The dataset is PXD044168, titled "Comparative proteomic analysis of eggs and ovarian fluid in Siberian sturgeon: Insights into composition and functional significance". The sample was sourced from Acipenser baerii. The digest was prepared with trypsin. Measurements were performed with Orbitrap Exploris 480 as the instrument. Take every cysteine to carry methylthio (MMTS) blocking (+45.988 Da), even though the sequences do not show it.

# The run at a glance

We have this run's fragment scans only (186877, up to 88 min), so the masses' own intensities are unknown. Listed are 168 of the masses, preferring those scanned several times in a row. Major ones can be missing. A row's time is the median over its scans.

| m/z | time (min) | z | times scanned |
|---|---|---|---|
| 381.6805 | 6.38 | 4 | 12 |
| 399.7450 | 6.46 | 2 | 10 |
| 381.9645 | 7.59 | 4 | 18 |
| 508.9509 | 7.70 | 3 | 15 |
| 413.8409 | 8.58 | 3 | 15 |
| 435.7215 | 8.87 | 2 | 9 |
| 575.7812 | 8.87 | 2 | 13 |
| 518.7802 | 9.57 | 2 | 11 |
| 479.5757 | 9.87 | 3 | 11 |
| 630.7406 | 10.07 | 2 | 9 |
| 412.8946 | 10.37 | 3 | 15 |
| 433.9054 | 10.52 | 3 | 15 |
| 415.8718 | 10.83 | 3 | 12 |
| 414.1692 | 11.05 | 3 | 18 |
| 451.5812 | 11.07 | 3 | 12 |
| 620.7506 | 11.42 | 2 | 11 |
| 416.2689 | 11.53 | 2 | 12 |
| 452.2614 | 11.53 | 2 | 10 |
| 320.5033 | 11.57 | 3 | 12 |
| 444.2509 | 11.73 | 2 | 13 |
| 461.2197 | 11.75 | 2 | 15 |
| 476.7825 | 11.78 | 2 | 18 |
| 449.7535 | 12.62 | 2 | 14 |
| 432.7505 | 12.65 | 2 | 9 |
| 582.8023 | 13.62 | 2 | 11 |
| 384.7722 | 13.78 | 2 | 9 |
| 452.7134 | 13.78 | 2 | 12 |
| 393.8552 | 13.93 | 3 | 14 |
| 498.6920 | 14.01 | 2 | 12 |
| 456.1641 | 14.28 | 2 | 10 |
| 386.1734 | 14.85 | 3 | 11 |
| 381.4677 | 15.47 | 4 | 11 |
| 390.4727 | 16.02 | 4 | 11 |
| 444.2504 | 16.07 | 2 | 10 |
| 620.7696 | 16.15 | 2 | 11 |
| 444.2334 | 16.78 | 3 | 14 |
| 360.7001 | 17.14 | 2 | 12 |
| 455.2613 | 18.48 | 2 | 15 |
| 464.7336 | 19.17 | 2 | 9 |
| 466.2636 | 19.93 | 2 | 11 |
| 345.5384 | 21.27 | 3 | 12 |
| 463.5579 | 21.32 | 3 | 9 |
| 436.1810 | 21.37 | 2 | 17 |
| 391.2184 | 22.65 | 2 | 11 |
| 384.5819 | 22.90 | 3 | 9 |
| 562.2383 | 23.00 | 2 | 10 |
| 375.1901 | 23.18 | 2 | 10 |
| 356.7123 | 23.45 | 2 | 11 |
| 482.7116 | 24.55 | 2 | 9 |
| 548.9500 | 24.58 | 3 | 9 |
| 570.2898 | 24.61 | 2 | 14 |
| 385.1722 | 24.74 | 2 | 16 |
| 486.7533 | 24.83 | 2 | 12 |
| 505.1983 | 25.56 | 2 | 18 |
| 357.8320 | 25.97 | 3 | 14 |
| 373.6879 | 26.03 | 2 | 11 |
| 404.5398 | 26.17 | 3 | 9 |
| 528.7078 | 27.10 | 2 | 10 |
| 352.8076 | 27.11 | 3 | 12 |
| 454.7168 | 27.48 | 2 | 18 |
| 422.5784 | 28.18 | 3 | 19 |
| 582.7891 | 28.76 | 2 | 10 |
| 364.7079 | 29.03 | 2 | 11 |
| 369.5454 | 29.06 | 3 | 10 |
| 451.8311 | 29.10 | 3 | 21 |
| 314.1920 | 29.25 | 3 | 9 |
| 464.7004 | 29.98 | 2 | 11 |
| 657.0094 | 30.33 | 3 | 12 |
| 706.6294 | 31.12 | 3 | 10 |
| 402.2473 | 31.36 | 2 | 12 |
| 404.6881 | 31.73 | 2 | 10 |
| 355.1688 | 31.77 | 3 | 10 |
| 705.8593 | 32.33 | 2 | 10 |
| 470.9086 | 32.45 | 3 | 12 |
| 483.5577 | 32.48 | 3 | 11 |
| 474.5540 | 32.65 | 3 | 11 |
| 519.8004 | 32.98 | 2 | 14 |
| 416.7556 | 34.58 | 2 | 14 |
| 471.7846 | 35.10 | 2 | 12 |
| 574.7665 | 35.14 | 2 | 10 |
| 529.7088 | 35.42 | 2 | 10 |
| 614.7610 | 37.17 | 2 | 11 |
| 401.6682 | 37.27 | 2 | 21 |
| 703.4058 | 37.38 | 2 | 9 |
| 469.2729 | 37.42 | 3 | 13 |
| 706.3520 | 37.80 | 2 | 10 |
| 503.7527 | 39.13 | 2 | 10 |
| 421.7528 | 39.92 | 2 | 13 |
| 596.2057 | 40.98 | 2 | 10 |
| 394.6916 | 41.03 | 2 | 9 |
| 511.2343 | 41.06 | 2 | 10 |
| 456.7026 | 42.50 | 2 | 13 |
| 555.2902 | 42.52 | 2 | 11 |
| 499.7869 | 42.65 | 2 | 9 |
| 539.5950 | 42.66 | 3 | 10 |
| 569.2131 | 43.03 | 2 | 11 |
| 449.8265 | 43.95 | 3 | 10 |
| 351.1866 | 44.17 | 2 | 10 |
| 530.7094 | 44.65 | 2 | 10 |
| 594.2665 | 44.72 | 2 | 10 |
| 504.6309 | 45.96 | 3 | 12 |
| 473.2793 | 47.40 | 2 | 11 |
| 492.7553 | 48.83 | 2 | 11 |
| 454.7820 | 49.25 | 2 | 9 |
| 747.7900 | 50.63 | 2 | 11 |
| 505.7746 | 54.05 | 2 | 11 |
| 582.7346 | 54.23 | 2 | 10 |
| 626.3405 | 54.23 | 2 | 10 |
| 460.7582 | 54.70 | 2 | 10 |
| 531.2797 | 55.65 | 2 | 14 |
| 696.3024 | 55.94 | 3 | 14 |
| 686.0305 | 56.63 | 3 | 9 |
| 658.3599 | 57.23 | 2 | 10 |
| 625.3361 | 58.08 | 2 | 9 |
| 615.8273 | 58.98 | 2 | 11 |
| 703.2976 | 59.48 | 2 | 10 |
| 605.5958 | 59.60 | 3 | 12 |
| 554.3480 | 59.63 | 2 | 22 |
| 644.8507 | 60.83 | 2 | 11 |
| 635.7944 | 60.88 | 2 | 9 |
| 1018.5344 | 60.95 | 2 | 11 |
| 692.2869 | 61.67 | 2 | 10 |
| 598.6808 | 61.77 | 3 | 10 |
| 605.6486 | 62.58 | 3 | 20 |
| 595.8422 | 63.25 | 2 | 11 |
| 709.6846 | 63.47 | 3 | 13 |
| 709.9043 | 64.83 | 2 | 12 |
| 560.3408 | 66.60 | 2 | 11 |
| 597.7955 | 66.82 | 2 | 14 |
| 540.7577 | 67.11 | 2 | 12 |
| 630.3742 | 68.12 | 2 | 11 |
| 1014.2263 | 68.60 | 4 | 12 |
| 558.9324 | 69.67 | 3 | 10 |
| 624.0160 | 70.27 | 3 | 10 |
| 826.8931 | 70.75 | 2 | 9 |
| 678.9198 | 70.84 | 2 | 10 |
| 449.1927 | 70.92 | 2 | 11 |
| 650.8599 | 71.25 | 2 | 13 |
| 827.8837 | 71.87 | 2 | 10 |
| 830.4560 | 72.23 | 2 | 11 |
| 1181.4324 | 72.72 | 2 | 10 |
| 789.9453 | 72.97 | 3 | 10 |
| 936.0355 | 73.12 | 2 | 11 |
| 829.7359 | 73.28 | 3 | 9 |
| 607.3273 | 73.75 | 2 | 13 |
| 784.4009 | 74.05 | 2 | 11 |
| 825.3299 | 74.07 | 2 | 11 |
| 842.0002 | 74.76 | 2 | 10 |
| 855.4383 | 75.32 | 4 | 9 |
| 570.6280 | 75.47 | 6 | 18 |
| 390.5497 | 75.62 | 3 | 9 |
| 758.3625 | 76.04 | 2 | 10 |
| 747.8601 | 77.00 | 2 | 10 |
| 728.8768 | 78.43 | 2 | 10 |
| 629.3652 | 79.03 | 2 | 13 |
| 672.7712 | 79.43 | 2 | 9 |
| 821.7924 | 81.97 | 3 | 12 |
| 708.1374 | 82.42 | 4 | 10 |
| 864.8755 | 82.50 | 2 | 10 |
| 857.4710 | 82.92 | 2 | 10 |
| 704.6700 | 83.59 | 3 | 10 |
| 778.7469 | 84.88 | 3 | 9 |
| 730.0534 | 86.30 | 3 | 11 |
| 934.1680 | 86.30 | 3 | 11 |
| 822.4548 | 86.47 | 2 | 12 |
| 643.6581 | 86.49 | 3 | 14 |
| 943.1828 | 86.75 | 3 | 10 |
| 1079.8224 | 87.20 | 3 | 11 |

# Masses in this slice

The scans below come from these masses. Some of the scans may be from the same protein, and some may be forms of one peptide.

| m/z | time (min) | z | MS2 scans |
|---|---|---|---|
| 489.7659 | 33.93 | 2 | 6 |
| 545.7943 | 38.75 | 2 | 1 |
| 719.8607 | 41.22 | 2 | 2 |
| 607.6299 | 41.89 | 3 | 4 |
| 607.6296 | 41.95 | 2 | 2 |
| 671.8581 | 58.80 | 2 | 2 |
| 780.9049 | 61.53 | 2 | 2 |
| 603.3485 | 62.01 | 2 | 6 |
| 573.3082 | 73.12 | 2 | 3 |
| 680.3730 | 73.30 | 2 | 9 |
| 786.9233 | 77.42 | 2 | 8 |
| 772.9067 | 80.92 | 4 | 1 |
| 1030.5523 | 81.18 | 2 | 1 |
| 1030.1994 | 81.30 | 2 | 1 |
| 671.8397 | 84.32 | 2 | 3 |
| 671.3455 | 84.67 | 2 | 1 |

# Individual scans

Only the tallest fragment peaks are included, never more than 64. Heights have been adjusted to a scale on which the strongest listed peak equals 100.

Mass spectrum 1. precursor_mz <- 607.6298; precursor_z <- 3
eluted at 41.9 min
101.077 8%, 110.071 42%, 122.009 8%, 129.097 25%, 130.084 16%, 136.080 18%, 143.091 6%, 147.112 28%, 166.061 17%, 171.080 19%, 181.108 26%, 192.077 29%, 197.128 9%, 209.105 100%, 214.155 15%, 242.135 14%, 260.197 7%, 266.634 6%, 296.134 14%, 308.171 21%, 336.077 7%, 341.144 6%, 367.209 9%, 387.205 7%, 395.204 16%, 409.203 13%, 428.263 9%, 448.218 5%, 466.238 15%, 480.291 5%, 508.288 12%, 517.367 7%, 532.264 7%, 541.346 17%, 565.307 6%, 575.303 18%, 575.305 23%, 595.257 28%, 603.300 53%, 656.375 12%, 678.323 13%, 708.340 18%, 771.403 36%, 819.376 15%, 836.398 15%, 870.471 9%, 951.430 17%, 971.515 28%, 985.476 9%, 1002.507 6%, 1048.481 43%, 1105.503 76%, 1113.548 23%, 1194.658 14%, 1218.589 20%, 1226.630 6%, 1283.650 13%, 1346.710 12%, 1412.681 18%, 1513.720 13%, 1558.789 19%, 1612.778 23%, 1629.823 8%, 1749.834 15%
Matched peaks:
immonium H	110.07
y1-NH3	130.08
y1	147.11
a2	181.11
b2	209.11
y2	260.20
TGH internal	296.13
b3	308.17
PDQ internal	341.14
b8++	387.21
HVTG internal	395.20
b5	466.24
a6	575.31
y5	595.26
b6	603.30
y12++	678.32
y6	708.34
y7-NH3	819.38
y7	836.40
b9	870.47
y8	951.43
b10	985.48
y9	1048.48
y10	1105.50
b11	1113.55
y11	1218.59
b12	1226.63
b13	1283.65
b14	1412.68
y14	1513.72
y15	1612.78
y16	1749.83
Peptide: AHVTGHLGPDQLGECLK
Certainty: 99%

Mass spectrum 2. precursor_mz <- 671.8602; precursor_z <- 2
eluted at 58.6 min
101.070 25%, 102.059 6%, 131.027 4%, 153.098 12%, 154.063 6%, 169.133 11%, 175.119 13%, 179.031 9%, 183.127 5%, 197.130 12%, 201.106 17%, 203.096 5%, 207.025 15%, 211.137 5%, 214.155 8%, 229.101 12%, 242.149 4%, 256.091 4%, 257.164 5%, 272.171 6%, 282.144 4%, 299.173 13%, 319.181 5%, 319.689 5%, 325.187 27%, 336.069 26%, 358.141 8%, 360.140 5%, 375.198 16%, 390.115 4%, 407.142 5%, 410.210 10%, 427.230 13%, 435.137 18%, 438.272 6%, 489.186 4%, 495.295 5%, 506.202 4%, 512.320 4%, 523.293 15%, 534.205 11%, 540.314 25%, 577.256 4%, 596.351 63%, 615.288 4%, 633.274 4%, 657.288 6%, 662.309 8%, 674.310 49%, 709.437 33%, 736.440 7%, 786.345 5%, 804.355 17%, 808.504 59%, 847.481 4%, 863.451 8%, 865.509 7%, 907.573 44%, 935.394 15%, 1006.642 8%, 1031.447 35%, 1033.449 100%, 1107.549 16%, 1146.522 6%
Matched peaks:
y1	175.12
a2	179.03
b2	207.03
y2	272.17
PAGV internal	325.19
b3	336.07
a4	407.14
b4	435.14
b5	534.21
y6	596.35
b6	633.27
y7	709.44
y8	808.50
y9	907.57
y10	1006.64
Peptide: GCEVVVIPAGVPR as its M+1 isotope
Certainty: 90%

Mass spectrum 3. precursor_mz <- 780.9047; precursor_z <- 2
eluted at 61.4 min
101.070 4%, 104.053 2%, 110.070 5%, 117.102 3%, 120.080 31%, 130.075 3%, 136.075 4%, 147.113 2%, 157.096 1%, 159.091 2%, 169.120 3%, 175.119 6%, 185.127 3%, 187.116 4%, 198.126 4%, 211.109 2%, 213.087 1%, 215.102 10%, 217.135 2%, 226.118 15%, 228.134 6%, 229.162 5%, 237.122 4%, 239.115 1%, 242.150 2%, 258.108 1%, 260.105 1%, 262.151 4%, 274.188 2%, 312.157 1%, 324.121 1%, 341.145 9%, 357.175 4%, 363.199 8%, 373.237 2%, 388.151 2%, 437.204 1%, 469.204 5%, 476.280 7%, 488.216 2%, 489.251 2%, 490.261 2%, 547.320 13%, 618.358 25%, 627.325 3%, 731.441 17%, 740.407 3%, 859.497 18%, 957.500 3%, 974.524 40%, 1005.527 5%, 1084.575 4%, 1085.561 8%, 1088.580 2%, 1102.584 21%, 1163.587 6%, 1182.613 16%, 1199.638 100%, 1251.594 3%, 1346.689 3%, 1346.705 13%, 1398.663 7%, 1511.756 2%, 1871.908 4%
Matched peaks:
immonium Q	101.07
immonium F	120.08
y1	175.12
LA internal	185.13
b2	215.10
PQ internal	226.12
QL internal	242.15
y2	262.15
PQD internal	341.15
y3	363.20
PQDQ internal	469.20
y4	476.28
DFPQ internal	488.22
y5	547.32
y6	618.36
y7	731.44
y8	859.50
y9-NH3	957.50
y9	974.52
y10-H2O	1084.58
y10-NH3	1085.56
y10	1102.58
y11-NH3	1182.61
y11	1199.64
y12	1346.71
Peptide: VDFPQDQLAALTSR
Certainty: 99%
Probably co-isolated: VQELTMQLFMDHQLHSEVR, charge 3, m/z 781.05; its peaks: b2 228.13, y2 274.19, b3 357.18, y4 490.26, y5 627.33, y6 740.41, y8 1005.53, y10 1251.59, y11 1398.66

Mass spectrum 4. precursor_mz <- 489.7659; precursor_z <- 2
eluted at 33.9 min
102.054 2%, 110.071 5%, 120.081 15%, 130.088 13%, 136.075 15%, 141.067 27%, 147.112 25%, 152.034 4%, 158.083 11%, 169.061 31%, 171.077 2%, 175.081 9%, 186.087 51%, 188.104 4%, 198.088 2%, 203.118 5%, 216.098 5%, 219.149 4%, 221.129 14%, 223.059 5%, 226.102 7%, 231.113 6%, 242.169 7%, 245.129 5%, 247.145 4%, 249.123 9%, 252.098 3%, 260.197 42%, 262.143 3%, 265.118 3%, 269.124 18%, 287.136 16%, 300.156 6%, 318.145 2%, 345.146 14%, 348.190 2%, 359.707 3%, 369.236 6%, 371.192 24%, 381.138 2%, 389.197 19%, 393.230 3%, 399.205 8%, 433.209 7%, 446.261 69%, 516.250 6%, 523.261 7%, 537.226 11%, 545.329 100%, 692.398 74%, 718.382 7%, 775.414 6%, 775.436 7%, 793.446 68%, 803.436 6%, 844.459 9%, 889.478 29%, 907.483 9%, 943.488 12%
Matched peaks:
immonium E	102.05
immonium F	120.08
y1-NH3	130.09
y1	147.11
b2-NH3	169.06
b2	186.09
NT-CO internal	188.10
NT-H2O internal	198.09
NT internal	216.10
FV-CO internal	219.15
TF-CO internal	221.13
TF-H2O internal	231.11
FV internal	247.15
TF internal	249.12
y2	260.20
b3-H2O	269.12
b3	287.14
GEL internal	300.16
TFV internal	348.19
FVGE internal	433.21
y4	446.26
b5-NH3	516.25
y5	545.33
y6	692.40
y7-H2O	775.44
y7	793.45
y8-H2O	889.48
y8	907.48
Peptide: ANTFVGELK
Certainty: 99%

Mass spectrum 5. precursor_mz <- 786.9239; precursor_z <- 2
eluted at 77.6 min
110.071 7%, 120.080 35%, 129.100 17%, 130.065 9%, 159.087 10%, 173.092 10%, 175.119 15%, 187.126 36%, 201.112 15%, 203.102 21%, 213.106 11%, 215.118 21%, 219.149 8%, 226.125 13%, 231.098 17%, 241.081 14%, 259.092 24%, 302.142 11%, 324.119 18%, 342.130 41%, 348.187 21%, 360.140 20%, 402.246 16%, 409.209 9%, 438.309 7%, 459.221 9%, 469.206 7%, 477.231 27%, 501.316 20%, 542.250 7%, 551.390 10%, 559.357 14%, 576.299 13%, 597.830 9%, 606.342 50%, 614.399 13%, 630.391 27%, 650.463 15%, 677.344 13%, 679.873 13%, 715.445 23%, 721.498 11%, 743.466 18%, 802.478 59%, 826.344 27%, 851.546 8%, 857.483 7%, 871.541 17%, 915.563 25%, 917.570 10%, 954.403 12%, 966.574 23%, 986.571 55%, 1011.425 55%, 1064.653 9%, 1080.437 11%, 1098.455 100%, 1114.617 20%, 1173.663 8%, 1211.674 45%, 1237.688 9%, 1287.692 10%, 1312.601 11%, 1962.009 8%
Matched peaks:
immonium F	120.08
y1	175.12
b4	459.22
PQDQ internal	469.21
y5	559.36
y11-NH3++	597.83
y11++	606.34
y6	630.39
y12++	679.87
y7	743.47
y8	871.54
y9	986.57
y10	1114.62
y11	1211.67
Peptide: VDFPQDQLAALISR
Certainty: 99%

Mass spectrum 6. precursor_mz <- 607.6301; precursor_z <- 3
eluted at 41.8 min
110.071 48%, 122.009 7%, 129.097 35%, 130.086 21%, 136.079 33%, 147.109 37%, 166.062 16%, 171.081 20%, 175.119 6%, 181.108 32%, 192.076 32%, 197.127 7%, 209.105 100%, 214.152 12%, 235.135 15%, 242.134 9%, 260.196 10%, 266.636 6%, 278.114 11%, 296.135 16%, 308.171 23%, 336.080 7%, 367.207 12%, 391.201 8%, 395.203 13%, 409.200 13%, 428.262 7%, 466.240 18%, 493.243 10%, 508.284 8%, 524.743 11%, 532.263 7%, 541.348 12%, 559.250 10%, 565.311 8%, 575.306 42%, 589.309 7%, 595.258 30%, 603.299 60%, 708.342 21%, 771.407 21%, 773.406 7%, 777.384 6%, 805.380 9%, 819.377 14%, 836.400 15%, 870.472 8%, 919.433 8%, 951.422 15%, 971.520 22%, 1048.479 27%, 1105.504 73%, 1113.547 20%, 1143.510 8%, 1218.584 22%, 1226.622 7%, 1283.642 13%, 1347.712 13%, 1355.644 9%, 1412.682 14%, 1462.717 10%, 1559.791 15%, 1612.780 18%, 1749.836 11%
The same precursor as scan 1 and at about the same time. The peaks in common include that scan's y6, y7, y8, y9, y10, y11, y15 and y16.
Matched peaks:
immonium H	110.07
y1-NH3	130.09
a2	181.11
b2	209.11
y2	260.20
TGH internal	296.14
b3	308.17
HVTG internal	395.20
b5	466.24
b10++	493.24
y9++	524.74
a6	575.31
y5	595.26
b6	603.30
y6	708.34
b8	773.41
y7-NH3	819.38
y7	836.40
y8	951.42
y9	1048.48
y10	1105.50
b11	1113.55
y11	1218.58
b12	1226.62
b13	1283.64
y12	1355.64
b14	1412.68
y15	1612.78
y16	1749.84
Peptide: AHVTGHLGPDQLGECLK
Certainty: 99%

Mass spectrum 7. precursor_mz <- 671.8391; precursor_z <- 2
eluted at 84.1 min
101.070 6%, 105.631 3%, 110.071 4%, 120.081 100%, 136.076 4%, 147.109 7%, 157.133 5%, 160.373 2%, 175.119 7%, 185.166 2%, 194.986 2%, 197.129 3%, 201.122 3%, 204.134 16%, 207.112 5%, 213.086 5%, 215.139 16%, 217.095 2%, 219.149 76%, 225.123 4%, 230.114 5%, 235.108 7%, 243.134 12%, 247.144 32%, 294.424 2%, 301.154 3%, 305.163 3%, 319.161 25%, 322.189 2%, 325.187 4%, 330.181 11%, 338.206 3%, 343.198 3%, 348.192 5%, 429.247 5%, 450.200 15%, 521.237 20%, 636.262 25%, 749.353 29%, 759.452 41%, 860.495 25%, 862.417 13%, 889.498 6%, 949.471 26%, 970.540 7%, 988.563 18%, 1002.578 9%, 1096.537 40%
Matched peaks:
immonium F	120.08
SL internal	201.12
y2	204.13
FS-CO internal	207.11
FS-H2O internal	217.10
a2	219.15
FS internal	235.11
b2	247.14
y3	319.16
FSL-H2O internal	330.18
FSL internal	348.19
y4	450.20
y5	521.24
y6	636.26
y7	749.35
y8	862.42
y9	949.47
y10	1096.54
Peptide: FVFSLLDAMN[Deamidated]GK
Certainty: 99%

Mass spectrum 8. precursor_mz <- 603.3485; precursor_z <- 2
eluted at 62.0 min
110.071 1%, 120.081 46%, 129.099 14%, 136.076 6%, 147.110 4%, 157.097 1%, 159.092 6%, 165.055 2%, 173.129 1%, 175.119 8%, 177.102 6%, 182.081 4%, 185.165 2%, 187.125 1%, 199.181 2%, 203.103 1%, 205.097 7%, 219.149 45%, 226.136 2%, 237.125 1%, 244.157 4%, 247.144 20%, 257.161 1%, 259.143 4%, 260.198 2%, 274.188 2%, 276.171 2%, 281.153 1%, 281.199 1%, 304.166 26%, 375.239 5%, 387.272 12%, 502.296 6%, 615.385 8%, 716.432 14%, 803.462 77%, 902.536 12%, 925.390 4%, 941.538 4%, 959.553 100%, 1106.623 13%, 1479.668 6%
Matched peaks:
immonium F	120.08
GV internal	157.10
y1	175.12
FG-CO internal	177.10
FG internal	205.10
a2	219.15
b2	247.14
y2-NH3	257.16
y2	274.19
a3	276.17
b3	304.17
y3	387.27
y4	502.30
y5	615.39
y6	716.43
y7	803.46
y8	902.54
y9-H2O	941.54
y9	959.55
y10	1106.62
Peptide: VFGVSTLDIVR
Certainty: 99%

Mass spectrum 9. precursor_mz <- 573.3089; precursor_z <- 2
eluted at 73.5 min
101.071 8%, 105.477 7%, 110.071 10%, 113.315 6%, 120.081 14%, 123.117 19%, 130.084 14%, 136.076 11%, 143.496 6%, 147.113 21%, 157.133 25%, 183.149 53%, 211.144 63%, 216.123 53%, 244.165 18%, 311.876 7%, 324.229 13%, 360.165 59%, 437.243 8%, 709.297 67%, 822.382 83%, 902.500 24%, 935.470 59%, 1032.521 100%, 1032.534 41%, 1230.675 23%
Matched peaks:
immonium Q	101.07
y1	147.11
a2	183.15
b2	211.14
y2	244.17
b3	324.23
y6	709.30
y7	822.38
y8	935.47
y9	1032.52
Peptide: IPLISQCTPK
Certainty: 99%

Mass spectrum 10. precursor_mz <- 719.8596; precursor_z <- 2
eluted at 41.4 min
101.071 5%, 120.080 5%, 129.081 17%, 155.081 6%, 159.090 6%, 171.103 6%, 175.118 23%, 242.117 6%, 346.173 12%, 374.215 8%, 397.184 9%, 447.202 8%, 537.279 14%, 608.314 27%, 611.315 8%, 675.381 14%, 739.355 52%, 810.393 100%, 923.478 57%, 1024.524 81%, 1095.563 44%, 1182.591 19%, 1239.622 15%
Matched peaks:
a2	101.07
y1	175.12
y4	374.22
b6-H2O	397.18
y5	537.28
y6	608.31
b8-H2O	611.32
y7	739.36
y8	810.39
y9	923.48
y10	1024.52
y11	1095.56
y12	1182.59
y13	1239.62
Peptide: AGAGSATLAMAYAGAR
Certainty: 99%

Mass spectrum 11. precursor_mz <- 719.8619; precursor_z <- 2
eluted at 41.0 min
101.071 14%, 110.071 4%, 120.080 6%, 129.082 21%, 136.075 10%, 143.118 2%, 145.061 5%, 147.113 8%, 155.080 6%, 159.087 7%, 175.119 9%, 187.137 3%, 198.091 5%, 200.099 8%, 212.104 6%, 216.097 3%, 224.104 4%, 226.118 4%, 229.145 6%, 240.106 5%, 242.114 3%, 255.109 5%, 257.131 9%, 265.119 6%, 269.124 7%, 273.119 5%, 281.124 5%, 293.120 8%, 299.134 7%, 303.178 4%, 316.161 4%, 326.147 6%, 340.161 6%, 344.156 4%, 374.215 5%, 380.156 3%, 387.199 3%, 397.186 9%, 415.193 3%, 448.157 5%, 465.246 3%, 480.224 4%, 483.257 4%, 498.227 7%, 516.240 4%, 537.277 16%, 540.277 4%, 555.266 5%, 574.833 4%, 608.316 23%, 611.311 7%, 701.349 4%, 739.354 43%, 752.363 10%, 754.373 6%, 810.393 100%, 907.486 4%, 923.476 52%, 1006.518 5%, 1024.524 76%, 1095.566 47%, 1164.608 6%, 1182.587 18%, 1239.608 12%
The same precursor as scan 10 and at about the same time. The peaks in common include that scan's y6, y7, y8, y9, y10, y11, y12 and y13.
Matched peaks:
a2	101.07
immonium Y	136.08
GS internal	145.06
y1	175.12
AGS internal	216.10
GAGS internal	273.12
y3	303.18
a5	316.16
b5-H2O	326.15
b5	344.16
y4	374.22
a6	387.20
b6-H2O	397.19
b6	415.19
b7-H2O	498.23
b7	516.24
y5	537.28
y6	608.32
b8-H2O	611.31
y7	739.35
y8	810.39
y9	923.48
y10-H2O	1006.52
y10	1024.52
y11	1095.57
y12	1182.59
y13	1239.61
Peptide: AGAGSATLAMAYAGAR
Certainty: 99%

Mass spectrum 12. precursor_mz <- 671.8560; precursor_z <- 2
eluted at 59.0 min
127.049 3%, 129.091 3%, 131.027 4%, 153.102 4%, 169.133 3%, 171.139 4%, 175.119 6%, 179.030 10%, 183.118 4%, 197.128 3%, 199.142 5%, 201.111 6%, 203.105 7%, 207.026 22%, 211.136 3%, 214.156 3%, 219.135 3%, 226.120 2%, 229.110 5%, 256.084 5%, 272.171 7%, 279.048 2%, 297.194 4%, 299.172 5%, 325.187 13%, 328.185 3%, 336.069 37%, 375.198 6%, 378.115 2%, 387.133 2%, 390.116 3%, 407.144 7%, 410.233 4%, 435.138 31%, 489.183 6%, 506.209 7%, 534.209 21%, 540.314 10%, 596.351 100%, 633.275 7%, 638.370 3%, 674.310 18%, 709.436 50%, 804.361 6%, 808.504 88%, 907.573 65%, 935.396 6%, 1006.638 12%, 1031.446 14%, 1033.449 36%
Matched peaks:
VP-CO internal	169.13
y1	175.12
a2	179.03
VP internal	197.13
b2	207.03
PAG internal	226.12
y2	272.17
CE internal	279.05
PAGV internal	325.19
EVV internal	328.19
b3	336.07
CEV internal	378.12
a4	407.14
b4	435.14
a5	506.21
b5	534.21
y6	596.35
b6	633.28
y7	709.44
y8	808.50
y9	907.57
y10	1006.64
Peptide: GCEVVVIPAGVPR as its M+1 isotope
Certainty: 99%

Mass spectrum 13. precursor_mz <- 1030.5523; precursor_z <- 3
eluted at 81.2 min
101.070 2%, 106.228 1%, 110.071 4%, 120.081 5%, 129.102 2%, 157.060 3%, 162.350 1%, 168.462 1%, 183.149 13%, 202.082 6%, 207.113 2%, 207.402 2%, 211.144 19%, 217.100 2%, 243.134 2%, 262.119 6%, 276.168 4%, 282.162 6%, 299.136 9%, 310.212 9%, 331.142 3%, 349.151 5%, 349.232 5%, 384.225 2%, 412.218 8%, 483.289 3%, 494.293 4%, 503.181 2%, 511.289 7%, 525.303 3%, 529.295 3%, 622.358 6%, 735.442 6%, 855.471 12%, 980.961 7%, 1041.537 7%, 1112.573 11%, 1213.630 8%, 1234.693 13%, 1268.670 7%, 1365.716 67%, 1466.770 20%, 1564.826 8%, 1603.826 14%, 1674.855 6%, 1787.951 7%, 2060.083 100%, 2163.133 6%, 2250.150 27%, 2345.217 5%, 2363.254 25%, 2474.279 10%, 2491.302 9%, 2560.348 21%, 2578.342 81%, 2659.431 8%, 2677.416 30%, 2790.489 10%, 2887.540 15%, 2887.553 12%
Matched peaks:
immonium Q	101.07
immonium H	110.07
immonium F	120.08
PL-CO internal	183.15
b2	202.08
PL internal	211.14
IE internal	243.13
y2	276.17
b3	299.14
PLV internal	310.21
a4	384.23
b4	412.22
b5	511.29
PLVSQ internal	525.30
y7	855.47
y9	1041.54
y10	1112.57
y12	1268.67
y13	1365.72
y14	1466.77
y15	1603.83
y16	1674.86
y17	1787.95
y20	2163.13
y21	2250.15
y22-H2O	2345.22
y22	2363.25
y23-NH3	2474.28
y23	2491.30
y24-H2O	2560.35
y24	2578.34
y25	2677.42
y26	2790.49
y27	2887.54
Peptide: NSPLVSQLSLFDIAHTPGVAADLSHIETR as its M+1 isotope
Certainty: 90%

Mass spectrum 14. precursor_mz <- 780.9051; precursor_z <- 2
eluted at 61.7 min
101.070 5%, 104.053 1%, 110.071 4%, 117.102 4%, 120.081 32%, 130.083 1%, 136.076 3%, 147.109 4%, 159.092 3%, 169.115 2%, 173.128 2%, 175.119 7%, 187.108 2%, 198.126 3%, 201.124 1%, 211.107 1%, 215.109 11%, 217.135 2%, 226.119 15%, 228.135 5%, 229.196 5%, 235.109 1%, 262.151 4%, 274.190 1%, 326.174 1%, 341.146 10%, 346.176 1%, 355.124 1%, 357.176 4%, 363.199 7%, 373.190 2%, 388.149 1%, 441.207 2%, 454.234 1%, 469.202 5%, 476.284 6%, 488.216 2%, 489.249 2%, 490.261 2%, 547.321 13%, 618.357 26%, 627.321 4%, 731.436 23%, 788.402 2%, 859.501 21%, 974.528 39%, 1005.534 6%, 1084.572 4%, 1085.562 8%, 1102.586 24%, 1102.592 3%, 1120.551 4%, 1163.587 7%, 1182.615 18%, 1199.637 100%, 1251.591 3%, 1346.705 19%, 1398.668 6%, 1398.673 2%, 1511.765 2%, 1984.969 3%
Same precursor as scan 3 and at about the same time. Shared peaks include scan 3's y5, y6, y7, y8, y9, y10, y11 and y12.
Matched peaks:
immonium Q	101.07
immonium F	120.08
y1	175.12
a2	187.11
PQ internal	226.12
y2	262.15
PQD internal	341.15
y3-NH3	346.18
y3	363.20
FPQ internal	373.19
PQDQ internal	469.20
y4	476.28
DFPQ internal	488.22
y5	547.32
y6	618.36
y7	731.44
y8	859.50
y9	974.53
y10-H2O	1084.57
y10-NH3	1085.56
y10	1102.59
y11-NH3	1182.62
y11	1199.64
y12	1346.71
Peptide: VDFPQDQLAALTSR
Certainty: 99%
Probably co-isolated: VQELTMQLFMDHQLHSEVR, charge 3, m/z 781.05; its peaks: b2 228.14, b3 357.18, y4 490.26, y5 627.32, y9 1120.55, y10 1251.59, y16 1984.97

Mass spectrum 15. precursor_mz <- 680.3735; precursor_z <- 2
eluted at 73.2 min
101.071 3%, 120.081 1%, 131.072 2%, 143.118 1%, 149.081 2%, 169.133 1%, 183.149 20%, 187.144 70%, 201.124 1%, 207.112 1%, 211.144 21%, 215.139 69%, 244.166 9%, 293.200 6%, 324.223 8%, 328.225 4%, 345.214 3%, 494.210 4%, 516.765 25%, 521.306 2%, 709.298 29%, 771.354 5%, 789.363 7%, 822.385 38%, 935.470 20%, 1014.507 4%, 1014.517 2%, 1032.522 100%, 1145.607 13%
Against scan 9, the neutral mass is about 214.13 Da heavier. Shared peaks include that scan's y2, y6, y7, y8 and y9.
Matched peaks:
immonium Q	101.07
IP-CO internal	183.15
a2	187.14
IS internal	201.12
IP internal	211.14
b2	215.14
y2	244.17
b3	328.23
y3	345.21
y4	494.21
y9++	516.77
y6	709.30
y7	822.39
y8	935.47
y9-H2O	1014.51
y9	1032.52
y10	1145.61
Peptide: TIIPLISQCTPK
Certainty: 99%

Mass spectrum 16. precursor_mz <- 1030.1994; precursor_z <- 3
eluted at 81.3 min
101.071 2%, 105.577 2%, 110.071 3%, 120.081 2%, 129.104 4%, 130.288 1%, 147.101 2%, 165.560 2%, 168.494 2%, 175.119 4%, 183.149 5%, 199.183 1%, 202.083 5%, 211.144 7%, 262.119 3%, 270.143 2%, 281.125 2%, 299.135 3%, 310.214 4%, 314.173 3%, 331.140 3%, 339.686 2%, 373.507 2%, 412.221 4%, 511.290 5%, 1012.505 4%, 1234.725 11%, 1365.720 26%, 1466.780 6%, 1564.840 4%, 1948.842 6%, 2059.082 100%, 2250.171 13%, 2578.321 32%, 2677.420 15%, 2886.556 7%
Matched peaks:
immonium Q	101.07
immonium H	110.07
immonium F	120.08
y1	175.12
PL-CO internal	183.15
b2	202.08
PL internal	211.14
b3-H2O	281.13
b3	299.14
PLV internal	310.21
b4	412.22
b5	511.29
y13	1365.72
y14	1466.78
y21	2250.17
y24	2578.32
y25	2677.42
Peptide: NSPLVSQLSLFDIAHTPGVAADLSHIETR
Certainty: 90%

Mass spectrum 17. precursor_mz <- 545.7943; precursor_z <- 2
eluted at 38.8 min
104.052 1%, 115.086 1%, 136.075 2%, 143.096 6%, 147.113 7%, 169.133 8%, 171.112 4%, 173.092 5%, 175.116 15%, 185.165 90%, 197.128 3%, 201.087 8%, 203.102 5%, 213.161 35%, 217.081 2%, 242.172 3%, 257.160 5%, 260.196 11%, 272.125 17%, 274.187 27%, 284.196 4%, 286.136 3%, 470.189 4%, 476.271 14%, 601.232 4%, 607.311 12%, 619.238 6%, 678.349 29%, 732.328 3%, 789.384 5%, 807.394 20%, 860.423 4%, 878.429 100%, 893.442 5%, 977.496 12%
Matched peaks:
immonium M	104.05
y1	147.11
VA internal	171.11
AE-CO internal	173.09
a2	185.17
AE internal	201.09
b2	213.16
SE internal	217.08
y2	260.20
AEA internal	272.13
b3	284.20
y4	476.27
y5	607.31
y6	678.35
y7-H2O	789.38
y7	807.39
y8-H2O	860.42
y8	878.43
y9	977.50
Peptide: LVAEAMSELK
Certainty: 99%

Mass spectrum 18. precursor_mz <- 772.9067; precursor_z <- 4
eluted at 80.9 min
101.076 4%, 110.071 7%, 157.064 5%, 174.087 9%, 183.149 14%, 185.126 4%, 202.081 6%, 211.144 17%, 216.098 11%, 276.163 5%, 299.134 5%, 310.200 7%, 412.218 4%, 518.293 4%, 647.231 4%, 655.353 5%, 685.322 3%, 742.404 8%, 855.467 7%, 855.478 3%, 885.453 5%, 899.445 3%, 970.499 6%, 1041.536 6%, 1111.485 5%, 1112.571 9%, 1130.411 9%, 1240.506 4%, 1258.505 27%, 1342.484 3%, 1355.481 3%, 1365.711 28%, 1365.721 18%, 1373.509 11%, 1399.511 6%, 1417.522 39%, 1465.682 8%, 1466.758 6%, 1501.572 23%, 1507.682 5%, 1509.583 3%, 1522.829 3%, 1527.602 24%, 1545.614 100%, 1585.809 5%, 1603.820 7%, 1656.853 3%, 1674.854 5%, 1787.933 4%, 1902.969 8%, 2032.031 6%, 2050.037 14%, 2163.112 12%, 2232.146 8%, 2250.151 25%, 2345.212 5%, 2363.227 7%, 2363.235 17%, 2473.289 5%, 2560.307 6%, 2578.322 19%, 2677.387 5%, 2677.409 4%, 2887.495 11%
The same neutral mass as scan 16, at another charge and at about the same time. The peaks in common include scan 16's b2, b3, b4, y13, y14, y21, y24 and y25.
Matched peaks:
immonium H	110.07
a2	174.09
PL-CO internal	183.15
b2	202.08
PL internal	211.14
SQ internal	216.10
y2	276.16
b3	299.13
b4	412.22
y4	518.29
y5	655.35
y7	855.47
y8	970.50
y9	1041.54
y10	1112.57
y13	1365.71
y14	1466.76
y15-H2O	1585.81
y15	1603.82
y16-H2O	1656.85
y16	1674.85
y17	1787.93
y18	1902.97
y19-H2O	2032.03
y19	2050.04
y20	2163.11
y21-H2O	2232.15
y21	2250.15
y22-H2O	2345.21
y22	2363.24
y23-H2O	2473.29
y24-H2O	2560.31
y24	2578.32
y25	2677.39
y27	2887.50
Peptide: NSPLVSQLSLFDIAHTPGVAADLSHIETR
Certainty: 99%

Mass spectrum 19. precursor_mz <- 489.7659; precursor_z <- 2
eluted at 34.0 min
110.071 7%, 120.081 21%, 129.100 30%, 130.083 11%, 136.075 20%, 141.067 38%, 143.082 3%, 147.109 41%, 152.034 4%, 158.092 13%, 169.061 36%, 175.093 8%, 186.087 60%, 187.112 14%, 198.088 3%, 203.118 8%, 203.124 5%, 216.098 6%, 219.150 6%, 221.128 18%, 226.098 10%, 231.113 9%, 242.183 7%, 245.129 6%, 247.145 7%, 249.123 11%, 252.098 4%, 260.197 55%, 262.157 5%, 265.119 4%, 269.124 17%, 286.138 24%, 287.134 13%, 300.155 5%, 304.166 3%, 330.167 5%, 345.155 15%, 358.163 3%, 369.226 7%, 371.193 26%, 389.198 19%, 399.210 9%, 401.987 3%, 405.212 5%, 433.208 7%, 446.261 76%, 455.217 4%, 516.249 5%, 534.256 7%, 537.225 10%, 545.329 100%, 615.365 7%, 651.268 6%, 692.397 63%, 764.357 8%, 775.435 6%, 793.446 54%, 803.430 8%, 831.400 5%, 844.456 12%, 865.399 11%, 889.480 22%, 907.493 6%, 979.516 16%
Same precursor as scan 4 and at about the same time. The peaks in common include scan 4's b2, b3, y2, y4, y5, y6, y7 and y8.
Matched peaks:
immonium F	120.08
a2	158.09
b2-NH3	169.06
b2	186.09
NT-H2O internal	198.09
NT internal	216.10
FV-CO internal	219.15
TF-CO internal	221.13
TF-H2O internal	231.11
FV internal	247.15
TF internal	249.12
y2	260.20
b3-H2O	269.12
VGE internal	286.14
b3	287.13
GEL internal	300.16
FVG internal	304.17
TFVG internal	405.21
FVGE internal	433.21
y4	446.26
b5-NH3	516.25
y5	545.33
y6	692.40
y7-H2O	775.44
y7	793.45
y8-H2O	889.48
y8	907.49
Peptide: ANTFVGELK
Certainty: 99%

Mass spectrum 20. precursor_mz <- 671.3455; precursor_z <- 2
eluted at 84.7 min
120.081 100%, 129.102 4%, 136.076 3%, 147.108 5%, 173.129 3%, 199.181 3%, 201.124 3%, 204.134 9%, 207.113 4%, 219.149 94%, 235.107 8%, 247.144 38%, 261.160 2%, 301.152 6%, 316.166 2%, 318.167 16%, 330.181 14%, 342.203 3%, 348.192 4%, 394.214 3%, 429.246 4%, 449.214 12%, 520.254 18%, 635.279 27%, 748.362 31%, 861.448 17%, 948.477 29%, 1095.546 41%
Compared with scan 7, this peptide measures about 0.99 Da lighter. The peaks in common include that scan's b2 and y2. Moved by the same mass: scan 7's y4 to 449.21, y5 to 520.25, y6 to 635.28, y7 to 748.36, y8 to 861.45.
Matched peaks:
immonium F	120.08
y1-H2O	129.10
SL-CO internal	173.13
SL internal	201.12
y2	204.13
FS-CO internal	207.11
a2	219.15
FS internal	235.11
b2	247.14
y3-NH3	301.15
FSL-H2O internal	330.18
LLD internal	342.20
FSL internal	348.19
b3	394.21
y4	449.21
y5	520.25
y6	635.28
y7	748.36
y8	861.45
y9	948.48
y10	1095.55
Peptide: FVFSLLDAMNGK
Certainty: 99%

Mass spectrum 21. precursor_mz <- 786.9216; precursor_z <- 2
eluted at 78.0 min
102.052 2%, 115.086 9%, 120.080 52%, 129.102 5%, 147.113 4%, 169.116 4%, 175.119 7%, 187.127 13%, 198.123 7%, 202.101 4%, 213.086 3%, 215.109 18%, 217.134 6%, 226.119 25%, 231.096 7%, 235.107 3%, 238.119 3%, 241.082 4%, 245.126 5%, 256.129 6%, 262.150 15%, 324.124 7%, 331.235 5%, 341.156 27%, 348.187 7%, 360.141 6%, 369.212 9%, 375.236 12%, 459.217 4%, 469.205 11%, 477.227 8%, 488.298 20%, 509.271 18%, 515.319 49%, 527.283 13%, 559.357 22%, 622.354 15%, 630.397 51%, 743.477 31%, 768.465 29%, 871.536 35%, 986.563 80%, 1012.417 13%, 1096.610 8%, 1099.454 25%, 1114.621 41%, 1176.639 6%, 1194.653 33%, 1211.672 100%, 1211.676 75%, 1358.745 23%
The same precursor as scan 5 and at about the same time. Recurring here: that scan's y1, y5, y6, y7, y8, y9, y10 and y11.
Matched peaks:
immonium F	120.08
y1	175.12
PQ-CO internal	198.12
PQ internal	226.12
y2-NH3	245.13
y2	262.15
y3	375.24
PQDQ internal	469.21
y5	559.36
y6	630.40
y7	743.48
y8	871.54
y9	986.56
y10-H2O	1096.61
y10	1114.62
y11-NH3	1194.65
y11	1211.67
y12	1358.75
Peptide: VDFPQDQLAALISR
Certainty: 99%

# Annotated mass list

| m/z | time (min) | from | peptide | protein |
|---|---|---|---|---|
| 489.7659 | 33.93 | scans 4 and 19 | ANTFVGELK | Malate dehydrogenase, mitochondrial (A0A444V2R8) |
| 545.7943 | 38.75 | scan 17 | LVAEAMSELK | Malate dehydrogenase, mitochondrial (A0A444V2R8) |
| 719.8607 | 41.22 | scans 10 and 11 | AGAGSATLAMAYAGAR | Malate dehydrogenase, mitochondrial (A0A444V2R8) |
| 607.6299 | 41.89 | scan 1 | AHVTGHLGPDQLGECLK | Malate dehydrogenase, mitochondrial (A0A444V2R8) |
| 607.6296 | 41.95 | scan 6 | AHVTGHLGPDQLGECLK | Malate dehydrogenase, mitochondrial (A0A444V2R8) |
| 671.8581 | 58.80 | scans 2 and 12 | GCEVVVIPAGVPR as its M+1 isotope | Malate dehydrogenase, mitochondrial (A0A444V2R8) |
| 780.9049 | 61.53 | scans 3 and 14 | VDFPQDQLAALTSR | a variant or close relative of Malate dehydrogenase, mitochondrial (A0A444V2R8) |
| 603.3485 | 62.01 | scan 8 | VFGVSTLDIVR | Malate dehydrogenase, mitochondrial (A0A444V2R8) |
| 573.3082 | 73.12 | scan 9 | IPLISQCTPK | Malate dehydrogenase, mitochondrial (A0A444V2R8) |
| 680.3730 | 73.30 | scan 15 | TIIPLISQCTPK | Malate dehydrogenase, mitochondrial (A0A444V2R8) |
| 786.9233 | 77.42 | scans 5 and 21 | VDFPQDQLAALISR | a variant or close relative of Malate dehydrogenase, mitochondrial (A0A444V2R8) |
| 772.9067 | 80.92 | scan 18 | NSPLVSQLSLFDIAHTPGVAADLSHIETR | Malate dehydrogenase, mitochondrial (A0A444V2R8) |
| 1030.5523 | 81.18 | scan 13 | NSPLVSQLSLFDIAHTPGVAADLSHIETR as its M+1 isotope | Malate dehydrogenase, mitochondrial (A0A444V2R8) |
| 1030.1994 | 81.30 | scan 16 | NSPLVSQLSLFDIAHTPGVAADLSHIETR | Malate dehydrogenase, mitochondrial (A0A444V2R8) |
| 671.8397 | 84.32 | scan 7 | FVFSLLDAMN[Deamidated]GK | Malate dehydrogenase, mitochondrial (A0A444V2R8) |
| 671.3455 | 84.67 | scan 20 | FVFSLLDAMNGK | Malate dehydrogenase, mitochondrial (A0A444V2R8) |

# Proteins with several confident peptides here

- Scans 1, 2, 3, 4, 5, 6, 7, 8, 9, 10, 11, 12, 13, 14, 15, 16, 17, 18, 19, 20 and 21: 12 peptides of Malate dehydrogenase, mitochondrial (EOD39_17712, A0A444V2R8, Acipenser ruthenus) or of its close relatives.